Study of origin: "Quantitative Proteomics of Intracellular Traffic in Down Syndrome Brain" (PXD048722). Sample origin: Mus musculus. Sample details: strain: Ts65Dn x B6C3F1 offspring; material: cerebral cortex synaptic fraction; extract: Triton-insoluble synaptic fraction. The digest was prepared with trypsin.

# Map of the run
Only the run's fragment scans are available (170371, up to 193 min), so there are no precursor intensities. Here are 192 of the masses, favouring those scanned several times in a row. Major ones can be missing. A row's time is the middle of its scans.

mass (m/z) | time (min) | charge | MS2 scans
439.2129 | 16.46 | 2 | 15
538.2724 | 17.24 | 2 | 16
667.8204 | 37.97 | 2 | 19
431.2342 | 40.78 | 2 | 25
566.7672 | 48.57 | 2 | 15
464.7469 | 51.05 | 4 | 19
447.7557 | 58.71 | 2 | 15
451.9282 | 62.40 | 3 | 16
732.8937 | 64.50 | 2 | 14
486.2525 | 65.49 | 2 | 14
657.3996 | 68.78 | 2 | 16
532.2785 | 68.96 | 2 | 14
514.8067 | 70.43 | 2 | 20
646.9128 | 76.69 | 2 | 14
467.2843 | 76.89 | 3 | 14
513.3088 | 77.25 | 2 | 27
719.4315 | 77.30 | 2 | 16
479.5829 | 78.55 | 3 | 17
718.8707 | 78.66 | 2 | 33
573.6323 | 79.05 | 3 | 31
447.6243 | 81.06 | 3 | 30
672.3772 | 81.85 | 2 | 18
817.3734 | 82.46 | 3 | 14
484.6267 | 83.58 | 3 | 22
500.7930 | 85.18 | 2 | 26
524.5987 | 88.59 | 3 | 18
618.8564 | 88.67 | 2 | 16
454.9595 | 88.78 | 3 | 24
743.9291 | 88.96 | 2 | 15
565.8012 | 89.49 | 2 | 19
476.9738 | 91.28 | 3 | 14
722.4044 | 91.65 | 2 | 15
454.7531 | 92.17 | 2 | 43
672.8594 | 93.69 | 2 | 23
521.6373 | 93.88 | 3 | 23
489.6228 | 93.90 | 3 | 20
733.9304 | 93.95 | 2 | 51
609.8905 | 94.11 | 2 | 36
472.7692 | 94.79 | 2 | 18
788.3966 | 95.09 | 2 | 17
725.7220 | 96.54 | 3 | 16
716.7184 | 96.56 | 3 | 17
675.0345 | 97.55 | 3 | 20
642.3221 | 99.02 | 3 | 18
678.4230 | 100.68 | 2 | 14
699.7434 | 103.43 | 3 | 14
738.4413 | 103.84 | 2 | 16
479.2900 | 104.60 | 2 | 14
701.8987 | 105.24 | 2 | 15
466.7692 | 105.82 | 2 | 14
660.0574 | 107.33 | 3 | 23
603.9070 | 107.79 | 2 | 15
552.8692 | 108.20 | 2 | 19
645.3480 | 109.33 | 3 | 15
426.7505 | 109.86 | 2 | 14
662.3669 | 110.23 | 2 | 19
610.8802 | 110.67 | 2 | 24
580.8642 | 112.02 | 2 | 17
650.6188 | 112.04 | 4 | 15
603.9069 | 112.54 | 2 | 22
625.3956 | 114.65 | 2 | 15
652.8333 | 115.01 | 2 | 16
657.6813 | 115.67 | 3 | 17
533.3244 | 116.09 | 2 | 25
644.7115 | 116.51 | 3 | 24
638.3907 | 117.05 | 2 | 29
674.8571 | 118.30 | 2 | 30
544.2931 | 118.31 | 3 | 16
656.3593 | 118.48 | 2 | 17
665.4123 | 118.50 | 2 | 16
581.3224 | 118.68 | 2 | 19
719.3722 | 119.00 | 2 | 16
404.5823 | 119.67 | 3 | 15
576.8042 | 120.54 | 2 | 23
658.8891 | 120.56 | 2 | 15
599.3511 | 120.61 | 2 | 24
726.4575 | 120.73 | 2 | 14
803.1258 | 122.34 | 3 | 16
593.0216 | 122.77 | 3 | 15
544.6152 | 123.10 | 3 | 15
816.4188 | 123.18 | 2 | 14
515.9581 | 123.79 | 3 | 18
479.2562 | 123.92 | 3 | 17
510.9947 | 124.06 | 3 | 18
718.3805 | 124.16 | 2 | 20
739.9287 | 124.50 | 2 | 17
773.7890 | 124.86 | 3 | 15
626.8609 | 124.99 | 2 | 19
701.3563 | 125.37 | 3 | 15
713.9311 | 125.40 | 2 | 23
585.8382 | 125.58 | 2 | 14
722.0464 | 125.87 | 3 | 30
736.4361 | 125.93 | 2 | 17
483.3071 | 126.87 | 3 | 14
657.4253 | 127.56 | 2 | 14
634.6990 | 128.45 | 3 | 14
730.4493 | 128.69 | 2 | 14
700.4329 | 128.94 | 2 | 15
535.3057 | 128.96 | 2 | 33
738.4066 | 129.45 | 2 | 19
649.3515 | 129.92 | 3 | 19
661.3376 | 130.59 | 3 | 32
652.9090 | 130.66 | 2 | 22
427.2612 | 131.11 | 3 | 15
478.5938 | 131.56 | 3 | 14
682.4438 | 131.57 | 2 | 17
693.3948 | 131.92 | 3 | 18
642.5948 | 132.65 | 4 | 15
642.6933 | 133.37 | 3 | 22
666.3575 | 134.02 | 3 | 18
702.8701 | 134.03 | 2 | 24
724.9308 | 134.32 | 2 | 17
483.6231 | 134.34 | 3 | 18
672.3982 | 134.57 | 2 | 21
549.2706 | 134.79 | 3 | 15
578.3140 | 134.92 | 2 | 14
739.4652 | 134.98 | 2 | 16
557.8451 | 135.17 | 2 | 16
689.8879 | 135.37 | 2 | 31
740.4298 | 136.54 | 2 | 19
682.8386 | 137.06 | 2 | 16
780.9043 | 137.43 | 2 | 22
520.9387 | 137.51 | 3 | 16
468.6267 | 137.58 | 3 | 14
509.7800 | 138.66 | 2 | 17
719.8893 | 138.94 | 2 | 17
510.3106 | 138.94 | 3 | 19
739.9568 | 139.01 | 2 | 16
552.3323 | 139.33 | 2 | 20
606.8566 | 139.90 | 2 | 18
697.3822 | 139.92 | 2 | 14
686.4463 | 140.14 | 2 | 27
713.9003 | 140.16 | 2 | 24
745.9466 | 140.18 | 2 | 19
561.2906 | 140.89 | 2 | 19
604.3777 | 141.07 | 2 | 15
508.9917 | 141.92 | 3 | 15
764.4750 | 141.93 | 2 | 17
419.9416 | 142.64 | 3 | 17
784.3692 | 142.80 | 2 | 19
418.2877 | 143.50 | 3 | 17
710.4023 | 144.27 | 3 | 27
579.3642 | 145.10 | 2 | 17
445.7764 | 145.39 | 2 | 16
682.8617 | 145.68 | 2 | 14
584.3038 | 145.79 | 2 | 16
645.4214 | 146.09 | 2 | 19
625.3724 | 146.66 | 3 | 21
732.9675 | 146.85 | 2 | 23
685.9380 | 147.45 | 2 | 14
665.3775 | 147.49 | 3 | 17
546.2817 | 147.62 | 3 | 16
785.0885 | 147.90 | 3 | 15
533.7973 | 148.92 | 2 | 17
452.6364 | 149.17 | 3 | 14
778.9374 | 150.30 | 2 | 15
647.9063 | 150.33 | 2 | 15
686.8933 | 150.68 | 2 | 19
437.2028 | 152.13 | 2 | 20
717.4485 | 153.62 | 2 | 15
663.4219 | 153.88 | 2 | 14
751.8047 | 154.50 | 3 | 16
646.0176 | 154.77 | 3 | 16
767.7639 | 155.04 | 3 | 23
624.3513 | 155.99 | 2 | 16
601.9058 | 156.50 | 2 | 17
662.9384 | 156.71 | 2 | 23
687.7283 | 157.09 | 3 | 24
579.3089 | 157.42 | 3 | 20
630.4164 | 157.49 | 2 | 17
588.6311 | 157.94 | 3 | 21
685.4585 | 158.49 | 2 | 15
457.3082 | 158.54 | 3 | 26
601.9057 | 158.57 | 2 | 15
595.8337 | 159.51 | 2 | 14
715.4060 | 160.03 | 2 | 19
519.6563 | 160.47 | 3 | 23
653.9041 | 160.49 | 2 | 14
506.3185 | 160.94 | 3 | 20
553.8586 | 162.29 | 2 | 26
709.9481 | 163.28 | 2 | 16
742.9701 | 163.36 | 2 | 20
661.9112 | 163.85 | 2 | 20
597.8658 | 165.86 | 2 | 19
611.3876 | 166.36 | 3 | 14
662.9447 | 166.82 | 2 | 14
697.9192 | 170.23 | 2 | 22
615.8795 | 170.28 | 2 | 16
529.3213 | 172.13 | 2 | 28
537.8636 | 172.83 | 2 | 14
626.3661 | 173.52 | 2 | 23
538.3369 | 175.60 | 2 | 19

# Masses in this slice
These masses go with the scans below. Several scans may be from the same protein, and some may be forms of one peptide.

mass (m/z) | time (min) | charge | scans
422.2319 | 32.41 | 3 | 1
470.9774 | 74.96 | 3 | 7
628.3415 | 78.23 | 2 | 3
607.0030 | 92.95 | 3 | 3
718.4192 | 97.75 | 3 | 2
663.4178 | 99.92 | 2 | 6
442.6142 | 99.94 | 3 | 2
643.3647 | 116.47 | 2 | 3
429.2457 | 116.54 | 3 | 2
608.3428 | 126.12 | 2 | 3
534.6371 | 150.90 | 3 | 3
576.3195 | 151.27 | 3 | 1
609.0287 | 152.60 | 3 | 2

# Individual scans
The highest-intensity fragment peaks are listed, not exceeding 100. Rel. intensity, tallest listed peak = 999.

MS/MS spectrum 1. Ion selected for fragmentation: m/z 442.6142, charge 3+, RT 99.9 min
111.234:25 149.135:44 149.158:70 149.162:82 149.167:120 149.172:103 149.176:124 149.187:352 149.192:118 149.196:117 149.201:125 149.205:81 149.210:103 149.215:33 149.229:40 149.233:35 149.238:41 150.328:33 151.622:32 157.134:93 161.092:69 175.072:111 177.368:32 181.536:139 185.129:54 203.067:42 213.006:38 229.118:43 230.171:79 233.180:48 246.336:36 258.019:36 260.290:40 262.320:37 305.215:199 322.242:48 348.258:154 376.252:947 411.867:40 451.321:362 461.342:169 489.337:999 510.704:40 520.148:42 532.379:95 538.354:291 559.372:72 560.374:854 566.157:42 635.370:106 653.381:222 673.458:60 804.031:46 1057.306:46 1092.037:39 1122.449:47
Candidate: (+304.21)-AIAIDSK(+304.21)
Estimated confidence: about even
Competing matches: (+304.21)-ALALDSK(+304.21) [about even]
Leucine and isoleucine cannot be told apart here.
Assigned peaks (top candidate): 451.32 (y1); 538.35 (y2); 653.38 (y3); 376.25 (b1); 489.34 (b2); 560.37 (b3); 673.46 (b4); 635.37 (y3-H2O); 348.26 (a1); 461.34 (a2); 532.38 (a3); 157.13 (internal-IA-CO); 175.07 (internal-DS-CO); 185.13 (internal-IA); 203.07 (internal-DS); 229.12 (internal-ID); 305.22 (intact tag)

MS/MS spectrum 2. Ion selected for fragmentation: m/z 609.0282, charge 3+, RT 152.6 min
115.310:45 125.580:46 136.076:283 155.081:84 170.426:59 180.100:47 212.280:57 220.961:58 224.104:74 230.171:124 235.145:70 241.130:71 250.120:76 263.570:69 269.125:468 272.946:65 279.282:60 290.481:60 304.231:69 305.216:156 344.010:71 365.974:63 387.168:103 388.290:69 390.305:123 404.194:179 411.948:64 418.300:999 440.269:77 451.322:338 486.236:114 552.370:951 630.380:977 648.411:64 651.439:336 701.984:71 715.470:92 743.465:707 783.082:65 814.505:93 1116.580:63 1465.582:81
Candidate: (+304.21)-LPDLPGNYVTK(+304.21)
Estimated confidence: almost certain
Competing matches: -
Assigned peaks: 451.32 (y1); 552.37 (y2); 651.44 (y3); 814.51 (y4); 418.30 (b1); 630.38 (b3); 743.47 (b4); 390.31 (a1); 715.47 (a4); 155.08 (internal-PG); 269.13 (internal-PGN); 136.08 (Y immonium); 305.22 (intact tag)

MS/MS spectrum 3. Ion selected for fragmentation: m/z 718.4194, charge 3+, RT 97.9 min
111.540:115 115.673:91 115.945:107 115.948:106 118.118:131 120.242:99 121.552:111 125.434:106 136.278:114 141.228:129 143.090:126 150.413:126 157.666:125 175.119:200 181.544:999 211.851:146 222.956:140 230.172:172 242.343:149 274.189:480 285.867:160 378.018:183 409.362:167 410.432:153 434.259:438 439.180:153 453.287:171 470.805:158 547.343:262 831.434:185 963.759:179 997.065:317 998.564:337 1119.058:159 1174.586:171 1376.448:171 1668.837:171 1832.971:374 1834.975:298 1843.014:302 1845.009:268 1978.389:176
Candidate: (+304.21)-EILTK(+304.21)ESNVQEVR
Estimated confidence: highly likely
Competing matches: -
Assigned peaks: 175.12 (y1); 274.19 (y2); 831.43 (y7); 434.26 (b1); 547.34 (b2)

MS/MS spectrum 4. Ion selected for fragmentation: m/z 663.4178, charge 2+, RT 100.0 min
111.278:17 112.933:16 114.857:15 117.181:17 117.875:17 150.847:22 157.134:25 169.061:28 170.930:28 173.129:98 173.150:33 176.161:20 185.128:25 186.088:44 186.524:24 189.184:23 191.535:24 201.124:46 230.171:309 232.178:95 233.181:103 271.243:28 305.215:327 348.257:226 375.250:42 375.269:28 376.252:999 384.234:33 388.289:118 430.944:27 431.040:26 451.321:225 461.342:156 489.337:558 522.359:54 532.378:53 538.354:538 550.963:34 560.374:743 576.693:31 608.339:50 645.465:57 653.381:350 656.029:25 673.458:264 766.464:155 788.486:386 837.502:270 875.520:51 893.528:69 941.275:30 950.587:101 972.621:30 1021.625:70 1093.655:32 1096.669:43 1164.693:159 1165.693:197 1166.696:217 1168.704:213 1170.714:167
Candidate: (+304.21)-AIAIDSK(+304.21)
Estimated confidence: about even
Competing matches: (+304.21)-ALALDSK(+304.21) [about even]
Leucine and isoleucine cannot be told apart here.
Assigned peaks (top candidate): 451.32 (y1); 538.35 (y2); 653.38 (y3); 766.46 (y4); 837.50 (y5); 950.59 (y6); 376.25 (b1); 489.34 (b2); 560.37 (b3); 673.46 (b4); 788.49 (b5); 875.52 (b6); 348.26 (a1); 461.34 (a2); 532.38 (a3); 645.47 (a4); 157.13 (internal-IA-CO); 185.13 (internal-IA); 305.22 (intact tag)

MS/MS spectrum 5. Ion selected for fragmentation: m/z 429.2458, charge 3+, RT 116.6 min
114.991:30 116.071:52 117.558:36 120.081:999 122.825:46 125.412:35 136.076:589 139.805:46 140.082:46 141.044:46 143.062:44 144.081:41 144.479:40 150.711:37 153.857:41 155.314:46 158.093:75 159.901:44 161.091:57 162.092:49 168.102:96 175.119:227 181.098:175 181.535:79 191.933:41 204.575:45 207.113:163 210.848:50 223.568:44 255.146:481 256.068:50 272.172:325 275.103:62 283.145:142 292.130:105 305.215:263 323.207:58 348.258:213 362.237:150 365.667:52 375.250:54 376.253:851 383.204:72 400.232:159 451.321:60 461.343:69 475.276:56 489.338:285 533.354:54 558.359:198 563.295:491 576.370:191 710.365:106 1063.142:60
Candidate: (+304.21)-ALSFYQPR
Estimated confidence: almost certain
Competing matches: -
Assigned peaks: 175.12 (y1); 272.17 (y2); 400.23 (y3); 563.30 (y4); 710.37 (y5); 376.25 (b1); 489.34 (b2); 576.37 (b3); 158.09 (y1-NH3); 255.15 (y2-NH3); 383.20 (y3-NH3); 558.36 (b3-H2O); 348.26 (a1); 461.34 (a2); 292.13 (internal-YQ); 120.08 (F immonium); 136.08 (Y immonium); 305.22 (intact tag)

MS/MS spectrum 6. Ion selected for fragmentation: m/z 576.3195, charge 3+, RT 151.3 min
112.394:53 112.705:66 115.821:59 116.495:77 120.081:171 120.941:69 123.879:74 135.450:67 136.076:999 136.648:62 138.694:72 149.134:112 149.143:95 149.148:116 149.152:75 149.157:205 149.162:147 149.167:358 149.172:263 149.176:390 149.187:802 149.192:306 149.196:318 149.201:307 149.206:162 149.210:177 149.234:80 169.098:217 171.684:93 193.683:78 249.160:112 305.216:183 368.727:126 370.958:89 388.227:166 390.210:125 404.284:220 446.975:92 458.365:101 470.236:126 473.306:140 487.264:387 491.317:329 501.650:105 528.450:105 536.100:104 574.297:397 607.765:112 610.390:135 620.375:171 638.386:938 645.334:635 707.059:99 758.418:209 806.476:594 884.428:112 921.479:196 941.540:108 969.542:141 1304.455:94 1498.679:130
Candidate: (+304.21)-VSFPAYLASPAGSR
Estimated confidence: almost certain
Competing matches: -
Assigned peaks: 390.21 (y4); 487.26 (y5); 574.30 (y6); 645.33 (y7); 758.42 (y8); 921.48 (y9); 404.28 (b1); 491.32 (b2); 638.39 (b3); 806.48 (b5); 969.54 (b6); 470.24 (y5-NH3); 473.31 (b2-H2O); 620.38 (b3-H2O); 610.39 (a3); 941.54 (a6); 169.10 (internal-PA); 120.08 (F immonium); 136.08 (Y immonium); 305.22 (intact tag)

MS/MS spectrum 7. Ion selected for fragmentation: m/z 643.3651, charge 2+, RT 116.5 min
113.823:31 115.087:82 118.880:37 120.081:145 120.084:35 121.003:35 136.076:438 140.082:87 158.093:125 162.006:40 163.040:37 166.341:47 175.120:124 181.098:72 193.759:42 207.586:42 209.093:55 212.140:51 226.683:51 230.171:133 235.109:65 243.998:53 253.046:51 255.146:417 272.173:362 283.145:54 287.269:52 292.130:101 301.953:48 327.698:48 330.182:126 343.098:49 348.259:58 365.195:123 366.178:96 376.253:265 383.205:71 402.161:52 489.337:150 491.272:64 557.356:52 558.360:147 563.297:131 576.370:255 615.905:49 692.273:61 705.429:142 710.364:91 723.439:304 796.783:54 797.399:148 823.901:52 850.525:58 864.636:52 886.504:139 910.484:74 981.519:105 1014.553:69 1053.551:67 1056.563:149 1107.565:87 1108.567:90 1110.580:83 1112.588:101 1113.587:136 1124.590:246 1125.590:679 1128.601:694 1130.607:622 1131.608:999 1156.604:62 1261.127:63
The same neutral mass as scan 5, at another charge and at about the same time. Recurring here: that scan's b1, b2, b3, y1, y2, y4 and y5.
Candidate: (+304.21)-ALSFYQPR
Estimated confidence: almost certain
Competing matches: -
Assigned peaks: 175.12 (y1); 272.17 (y2); 563.30 (y4); 710.36 (y5); 797.40 (y6); 910.48 (y7); 376.25 (b1); 489.34 (b2); 576.37 (b3); 723.44 (b4); 886.50 (b5); 1014.55 (b6); 158.09 (y1-NH3); 255.15 (y2-NH3); 383.21 (y3-NH3); 558.36 (b3-H2O); 705.43 (b4-H2O); 348.26 (a1); 120.08 (F immonium); 136.08 (Y immonium)

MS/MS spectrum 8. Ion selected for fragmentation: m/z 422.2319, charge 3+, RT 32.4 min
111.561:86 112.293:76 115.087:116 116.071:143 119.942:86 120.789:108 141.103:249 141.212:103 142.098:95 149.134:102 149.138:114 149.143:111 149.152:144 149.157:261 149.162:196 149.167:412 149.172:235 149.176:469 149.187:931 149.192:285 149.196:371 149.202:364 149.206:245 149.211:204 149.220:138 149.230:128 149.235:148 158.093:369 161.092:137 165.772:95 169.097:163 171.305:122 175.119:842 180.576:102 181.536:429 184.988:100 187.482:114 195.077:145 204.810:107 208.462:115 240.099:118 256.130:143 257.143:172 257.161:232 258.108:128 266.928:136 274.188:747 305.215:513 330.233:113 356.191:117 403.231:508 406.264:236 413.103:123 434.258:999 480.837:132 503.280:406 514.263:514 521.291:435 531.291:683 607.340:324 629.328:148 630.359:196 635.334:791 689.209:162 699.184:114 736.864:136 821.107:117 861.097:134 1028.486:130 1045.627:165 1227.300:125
Relative to scan 3, this peptide measures about 888.56 Da lighter. Recurring here: scan 3's b1, y1 and y2.
Candidate: (+304.21)-ESNVQEVR
Estimated confidence: almost certain
Competing matches: -
Assigned peaks: 175.12 (y1); 274.19 (y2); 403.23 (y3); 531.29 (y4); 630.36 (y5); 434.26 (b1); 521.29 (b2); 635.33 (b3); 158.09 (y1-NH3); 257.16 (y2-NH3); 514.26 (y4-NH3); 257.14 (y4-H2O++); 503.28 (b2-H2O); 406.26 (a1); 607.34 (a3); 240.10 (internal-QE-H2O); 258.11 (internal-QE); 305.22 (intact tag)

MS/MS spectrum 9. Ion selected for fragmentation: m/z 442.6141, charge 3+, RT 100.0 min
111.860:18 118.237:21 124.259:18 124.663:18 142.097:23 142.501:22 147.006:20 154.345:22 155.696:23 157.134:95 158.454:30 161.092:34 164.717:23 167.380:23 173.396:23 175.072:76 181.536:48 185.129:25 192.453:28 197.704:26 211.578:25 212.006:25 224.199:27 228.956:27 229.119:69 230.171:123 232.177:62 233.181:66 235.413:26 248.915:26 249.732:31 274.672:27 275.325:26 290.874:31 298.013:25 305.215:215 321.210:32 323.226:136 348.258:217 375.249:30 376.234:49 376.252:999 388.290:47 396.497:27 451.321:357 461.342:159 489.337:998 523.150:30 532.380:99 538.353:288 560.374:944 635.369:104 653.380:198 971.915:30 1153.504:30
Candidate: (+304.21)-AIAIDSK(+304.21)
Estimated confidence: about even
Competing matches: (+304.21)-ALALDSK(+304.21) [about even]
Leucine and isoleucine cannot be told apart here.
Assigned peaks (top candidate): 451.32 (y1); 538.35 (y2); 653.38 (y3); 376.25 (b1); 489.34 (b2); 560.37 (b3); 635.37 (y3-H2O); 348.26 (a1); 461.34 (a2); 532.38 (a3); 157.13 (internal-IA-CO); 185.13 (internal-IA); 229.12 (internal-ID); 305.22 (intact tag)

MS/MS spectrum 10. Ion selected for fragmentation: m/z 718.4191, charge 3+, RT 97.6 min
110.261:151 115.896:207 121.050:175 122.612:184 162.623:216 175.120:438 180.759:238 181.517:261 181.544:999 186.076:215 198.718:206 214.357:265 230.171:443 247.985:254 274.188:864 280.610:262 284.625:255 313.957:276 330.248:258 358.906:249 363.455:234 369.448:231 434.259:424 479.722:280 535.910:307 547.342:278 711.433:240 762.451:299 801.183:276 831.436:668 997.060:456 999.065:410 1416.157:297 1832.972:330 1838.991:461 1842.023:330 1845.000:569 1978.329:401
Same precursor as scan 3 and at about the same time. Recurring here: that scan's b1, b2, y1, y2 and y7.
Candidate: (+304.21)-EILTK(+304.21)ESNVQEVR
Estimated confidence: almost certain
Competing matches: -
Assigned peaks: 175.12 (y1); 274.19 (y2); 831.44 (y7); 434.26 (b1); 547.34 (b2); 762.45 (b8++)

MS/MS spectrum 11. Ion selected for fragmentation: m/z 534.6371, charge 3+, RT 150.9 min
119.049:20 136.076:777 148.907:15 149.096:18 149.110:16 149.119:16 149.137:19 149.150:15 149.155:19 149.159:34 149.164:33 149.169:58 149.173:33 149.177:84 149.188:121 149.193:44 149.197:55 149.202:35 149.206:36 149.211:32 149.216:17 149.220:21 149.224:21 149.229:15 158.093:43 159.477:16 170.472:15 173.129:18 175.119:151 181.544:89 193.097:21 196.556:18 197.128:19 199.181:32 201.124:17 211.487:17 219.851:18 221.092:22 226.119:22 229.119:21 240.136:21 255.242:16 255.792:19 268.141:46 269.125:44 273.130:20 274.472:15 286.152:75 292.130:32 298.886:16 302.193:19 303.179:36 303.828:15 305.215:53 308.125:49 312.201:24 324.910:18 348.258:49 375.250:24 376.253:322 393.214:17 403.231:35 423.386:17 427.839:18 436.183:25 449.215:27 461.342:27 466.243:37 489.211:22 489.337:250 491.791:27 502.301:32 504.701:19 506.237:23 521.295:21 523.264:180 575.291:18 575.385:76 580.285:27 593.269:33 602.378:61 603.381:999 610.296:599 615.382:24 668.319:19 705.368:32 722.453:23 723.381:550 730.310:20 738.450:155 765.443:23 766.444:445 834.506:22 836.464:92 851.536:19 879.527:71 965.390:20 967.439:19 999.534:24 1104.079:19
Candidate: (+304.21)-AINYLISGYQR
Estimated confidence: almost certain
Competing matches: -
Assigned peaks: 175.12 (y1); 303.18 (y2); 466.24 (y3); 523.26 (y4); 610.30 (y5); 723.38 (y6); 836.46 (y7); 999.53 (y8); 376.25 (b1); 489.34 (b2); 603.38 (b3); 766.44 (b4); 879.53 (b5); 158.09 (y1-NH3); 286.15 (y2-NH3); 449.22 (y3-NH3); 506.24 (y4-NH3); 593.27 (y5-NH3); 705.37 (y6-H2O); 348.26 (a1); 461.34 (a2); 575.39 (a3); 738.45 (a4); 851.54 (a5); 173.13 (internal-IS-CO); 193.10 (internal-GY-CO); 201.12 (internal-IS); 221.09 (internal-GY); 292.13 (internal-YQ); 308.13 (internal-SGY); 436.18 (internal-SGYQ); 136.08 (Y immonium); 305.22 (intact tag)

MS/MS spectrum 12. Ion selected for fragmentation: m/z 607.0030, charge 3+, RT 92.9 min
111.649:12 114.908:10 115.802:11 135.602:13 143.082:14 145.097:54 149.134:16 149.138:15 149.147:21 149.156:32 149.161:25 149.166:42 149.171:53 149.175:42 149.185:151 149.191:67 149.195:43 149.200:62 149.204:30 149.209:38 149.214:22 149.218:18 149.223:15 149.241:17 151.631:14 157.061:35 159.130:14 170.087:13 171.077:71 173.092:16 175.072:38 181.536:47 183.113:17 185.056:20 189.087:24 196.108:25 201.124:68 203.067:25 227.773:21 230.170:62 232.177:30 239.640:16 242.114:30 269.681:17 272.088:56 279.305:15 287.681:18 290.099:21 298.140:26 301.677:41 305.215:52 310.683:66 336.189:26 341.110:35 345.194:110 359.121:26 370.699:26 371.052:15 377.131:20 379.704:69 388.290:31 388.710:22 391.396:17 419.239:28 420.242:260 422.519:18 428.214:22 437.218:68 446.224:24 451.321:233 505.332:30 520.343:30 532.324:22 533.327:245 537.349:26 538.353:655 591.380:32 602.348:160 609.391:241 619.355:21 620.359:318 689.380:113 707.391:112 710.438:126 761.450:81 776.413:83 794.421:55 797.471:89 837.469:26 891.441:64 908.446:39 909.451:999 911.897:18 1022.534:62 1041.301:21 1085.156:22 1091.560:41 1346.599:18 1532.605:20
Candidate: (+304.21)-DLSSSDLSTASK(+304.21)
Estimated confidence: almost certain
Competing matches: -
Assigned peaks: 451.32 (y1); 538.35 (y2); 269.68 (y2++); 609.39 (y3); 710.44 (y4); 797.47 (y5); 420.24 (b1); 533.33 (b2); 620.36 (b3); 707.39 (b4); 794.42 (b5); 909.45 (b6); 1022.53 (b7); 520.34 (y2-H2O); 591.38 (y3-H2O); 602.35 (b3-H2O); 689.38 (b4-H2O); 776.41 (b5-H2O); 891.44 (b6-H2O); 1091.56 (b8-H2O); 505.33 (a2); 145.10 (internal-TA-CO); 157.06 (internal-SS-H2O); 171.08 (internal-ST-H2O); 173.09 (internal-TA); 175.07 (internal-SS); 183.11 (internal-LS-H2O); 185.06 (internal-SD-H2O); 189.09 (internal-ST); 201.12 (internal-LS); 203.07 (internal-SD); 272.09 (internal-SSD-H2O); 290.10 (internal-SSD); 377.13 (internal-SSSD); 305.22 (intact tag)

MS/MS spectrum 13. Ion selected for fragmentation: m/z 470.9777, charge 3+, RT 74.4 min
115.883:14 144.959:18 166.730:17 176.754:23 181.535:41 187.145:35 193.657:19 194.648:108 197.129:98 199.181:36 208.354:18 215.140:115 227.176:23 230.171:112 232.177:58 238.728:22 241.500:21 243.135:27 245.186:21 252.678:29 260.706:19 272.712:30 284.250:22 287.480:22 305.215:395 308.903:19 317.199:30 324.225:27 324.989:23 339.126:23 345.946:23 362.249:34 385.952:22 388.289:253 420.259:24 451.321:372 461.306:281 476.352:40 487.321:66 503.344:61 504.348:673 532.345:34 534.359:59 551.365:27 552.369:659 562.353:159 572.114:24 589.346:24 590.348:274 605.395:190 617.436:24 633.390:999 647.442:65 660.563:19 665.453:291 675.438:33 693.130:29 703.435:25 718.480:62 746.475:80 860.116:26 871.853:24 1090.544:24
Candidate: AK(+304.21)EILTK(+304.21)
Estimated confidence: highly likely
Competing matches: -
Assigned peaks: 451.32 (y1); 552.37 (y2); 665.45 (y3); 504.35 (b2); 252.68 (b2++); 633.39 (b3); 317.20 (b3++); 746.48 (b4); 534.36 (y2-H2O); 647.44 (y3-H2O); 324.23 (y3-H2O++); 487.32 (b2-NH3); 476.35 (a2); 605.40 (a3); 718.48 (a4); 187.15 (internal-LT-CO); 197.13 (internal-LT-H2O); 199.18 (internal-IL-CO); 215.14 (internal-LT); 227.18 (internal-IL); 243.14 (internal-EI); 562.35 (internal-K(+304.21)E); 675.44 (internal-K(+304.21)EI); 305.22 (intact tag)

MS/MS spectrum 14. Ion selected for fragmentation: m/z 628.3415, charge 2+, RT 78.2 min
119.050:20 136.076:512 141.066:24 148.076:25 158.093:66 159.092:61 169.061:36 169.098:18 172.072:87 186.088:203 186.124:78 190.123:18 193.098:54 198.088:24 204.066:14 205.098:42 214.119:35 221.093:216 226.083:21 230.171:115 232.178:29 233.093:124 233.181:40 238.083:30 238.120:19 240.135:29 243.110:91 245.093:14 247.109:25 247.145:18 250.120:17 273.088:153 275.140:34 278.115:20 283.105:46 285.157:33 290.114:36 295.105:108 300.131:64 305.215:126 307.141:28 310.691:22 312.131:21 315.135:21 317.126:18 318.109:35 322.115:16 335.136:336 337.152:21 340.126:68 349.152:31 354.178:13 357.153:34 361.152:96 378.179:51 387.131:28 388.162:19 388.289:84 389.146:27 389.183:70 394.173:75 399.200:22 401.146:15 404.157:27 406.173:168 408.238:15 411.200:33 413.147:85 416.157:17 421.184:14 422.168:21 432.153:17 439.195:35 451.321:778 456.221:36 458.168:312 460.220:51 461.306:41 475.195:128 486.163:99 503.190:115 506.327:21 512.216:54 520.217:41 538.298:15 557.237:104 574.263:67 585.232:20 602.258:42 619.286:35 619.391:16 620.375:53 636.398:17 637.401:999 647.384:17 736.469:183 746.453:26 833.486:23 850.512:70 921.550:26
Candidate: YGNANVWK(+304.21)
Estimated confidence: almost certain
Competing matches: -
Assigned peaks: 451.32 (y1); 637.40 (y2); 736.47 (y3); 850.51 (y4); 921.55 (y5); 221.09 (b2); 335.14 (b3); 406.17 (b4); 520.22 (b5); 619.29 (b6); 619.39 (y2-H2O); 620.38 (y2-NH3); 833.49 (y4-NH3); 538.30 (y7-NH3++); 317.13 (b3-H2O); 318.11 (b3-NH3); 388.16 (b4-H2O); 389.15 (b4-NH3); 503.19 (b5-NH3); 602.26 (b6-NH3); 193.10 (a2); 307.14 (a3); 378.18 (a4); 158.09 (internal-NA-CO); 172.07 (internal-GN); 186.09 (internal-NA); 186.12 (internal-NV-CO); 214.12 (internal-NV); 243.11 (internal-GNA); 285.16 (internal-ANV); 300.13 (internal-NAN); 357.15 (internal-GNAN); 399.20 (internal-NANV); 136.08 (Y immonium); 159.09 (W immonium); 305.22 (intact tag)

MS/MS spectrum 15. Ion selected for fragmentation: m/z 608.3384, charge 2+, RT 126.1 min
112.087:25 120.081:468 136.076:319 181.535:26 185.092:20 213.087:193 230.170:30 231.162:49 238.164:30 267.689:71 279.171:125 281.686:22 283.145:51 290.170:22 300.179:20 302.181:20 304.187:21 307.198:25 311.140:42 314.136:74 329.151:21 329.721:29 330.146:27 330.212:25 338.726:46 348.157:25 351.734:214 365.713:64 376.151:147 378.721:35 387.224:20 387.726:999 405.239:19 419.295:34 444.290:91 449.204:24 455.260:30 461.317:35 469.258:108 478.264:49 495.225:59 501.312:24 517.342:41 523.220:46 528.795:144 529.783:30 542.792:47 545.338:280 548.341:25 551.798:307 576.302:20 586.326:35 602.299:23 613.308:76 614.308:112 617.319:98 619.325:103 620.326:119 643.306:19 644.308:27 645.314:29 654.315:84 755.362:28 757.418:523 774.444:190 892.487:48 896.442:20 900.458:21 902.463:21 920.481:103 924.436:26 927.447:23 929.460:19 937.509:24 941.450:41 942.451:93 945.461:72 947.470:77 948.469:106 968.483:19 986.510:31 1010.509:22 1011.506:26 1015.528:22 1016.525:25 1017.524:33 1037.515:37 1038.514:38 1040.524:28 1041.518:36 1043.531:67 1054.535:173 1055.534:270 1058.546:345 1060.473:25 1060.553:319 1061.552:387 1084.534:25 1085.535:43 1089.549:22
Candidate: (+304.21)-RTPDYFL
Estimated confidence: highly likely
Competing matches: -
Assigned peaks: 279.17 (y2); 654.32 (y5); 755.36 (y6); 461.32 (b1); 774.44 (b4); 387.73 (b4++); 937.51 (b5); 469.26 (b5++); 542.79 (b6++); 545.34 (b2-NH3); 757.42 (b4-NH3); 378.72 (b4-H2O++); 920.48 (b5-NH3); 314.14 (internal-TPD); 376.15 (internal-PDY); 523.22 (internal-PDYF); 112.09 (R-NH3 immonium); 120.08 (F immonium); 136.08 (Y immonium)

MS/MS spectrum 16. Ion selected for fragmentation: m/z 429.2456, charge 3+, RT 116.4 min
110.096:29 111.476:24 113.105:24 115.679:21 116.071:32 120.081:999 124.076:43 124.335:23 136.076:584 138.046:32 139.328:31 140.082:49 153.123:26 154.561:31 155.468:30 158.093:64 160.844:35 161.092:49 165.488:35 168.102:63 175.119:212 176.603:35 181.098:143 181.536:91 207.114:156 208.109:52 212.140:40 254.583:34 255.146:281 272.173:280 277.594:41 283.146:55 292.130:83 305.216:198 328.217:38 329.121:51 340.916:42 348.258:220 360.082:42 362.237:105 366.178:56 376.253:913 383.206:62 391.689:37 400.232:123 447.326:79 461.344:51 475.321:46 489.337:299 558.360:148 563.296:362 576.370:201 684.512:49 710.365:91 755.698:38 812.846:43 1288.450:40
The same precursor as scan 5 and at about the same time. Recurring here: that scan's b1, b2, b3, y1, y2, y3, y4 and y5.
Candidate: (+304.21)-ALSFYQPR
Estimated confidence: almost certain
Competing matches: -
Assigned peaks: 175.12 (y1); 272.17 (y2); 400.23 (y3); 563.30 (y4); 710.37 (y5); 376.25 (b1); 489.34 (b2); 576.37 (b3); 158.09 (y1-NH3); 255.15 (y2-NH3); 383.21 (y3-NH3); 558.36 (b3-H2O); 348.26 (a1); 461.34 (a2); 292.13 (internal-YQ); 120.08 (F immonium); 136.08 (Y immonium); 305.22 (intact tag)

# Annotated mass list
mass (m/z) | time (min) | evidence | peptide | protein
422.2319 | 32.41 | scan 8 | (+304.21)-ESNVQEVR | Ppp2ca (or a close relative)
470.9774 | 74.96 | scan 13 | AK(+304.21)EILTK(+304.21) | Ppp2ca (or a close relative)
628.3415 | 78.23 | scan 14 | YGNANVWK(+304.21) | Ppp2ca (or a close relative)
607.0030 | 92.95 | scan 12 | (+304.21)-DLSSSDLSTASK(+304.21) | Pzp
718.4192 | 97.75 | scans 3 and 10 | (+304.21)-EILTK(+304.21)ESNVQEVR | Ppp2ca (or a close relative)
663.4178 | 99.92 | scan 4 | (+304.21)-AIAIDSK(+304.21) (I or L uncertain) | Sgtb (or a close relative)
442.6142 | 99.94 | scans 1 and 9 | (+304.21)-AIAIDSK(+304.21) (I or L uncertain) | Sgtb (or a close relative)
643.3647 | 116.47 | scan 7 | (+304.21)-ALSFYQPR | Pzp
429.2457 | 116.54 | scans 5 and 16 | (+304.21)-ALSFYQPR | Pzp
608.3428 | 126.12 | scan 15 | (+304.21)-RTPDYFL | Ppp2ca (or a close relative)
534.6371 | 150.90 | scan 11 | (+304.21)-AINYLISGYQR | Pzp
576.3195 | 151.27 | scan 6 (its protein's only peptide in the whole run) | (+304.21)-VSFPAYLASPAGSR | Arhgef17 (rests on one peptide)
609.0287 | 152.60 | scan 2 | (+304.21)-LPDLPGNYVTK(+304.21) | Pzp

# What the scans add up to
- Scans 2, 5, 7, 11, 12 and 16: 4 peptides of Pregnancy zone protein (Pzp, Q61838). These scans cover residues 1016-1026, 1206-1213, 1240-1251 and 1323-1333 of its 1495 residues.
- Scans 3, 8, 10, 13, 14 and 15: 5 peptides of Serine/threonine-protein phosphatase 2A catalytic subunit alpha isoform (Ppp2ca, P63330). These scans cover residues 35-49, 137-144 and 303-309 of its 309 residues. Each could also come from a close relative.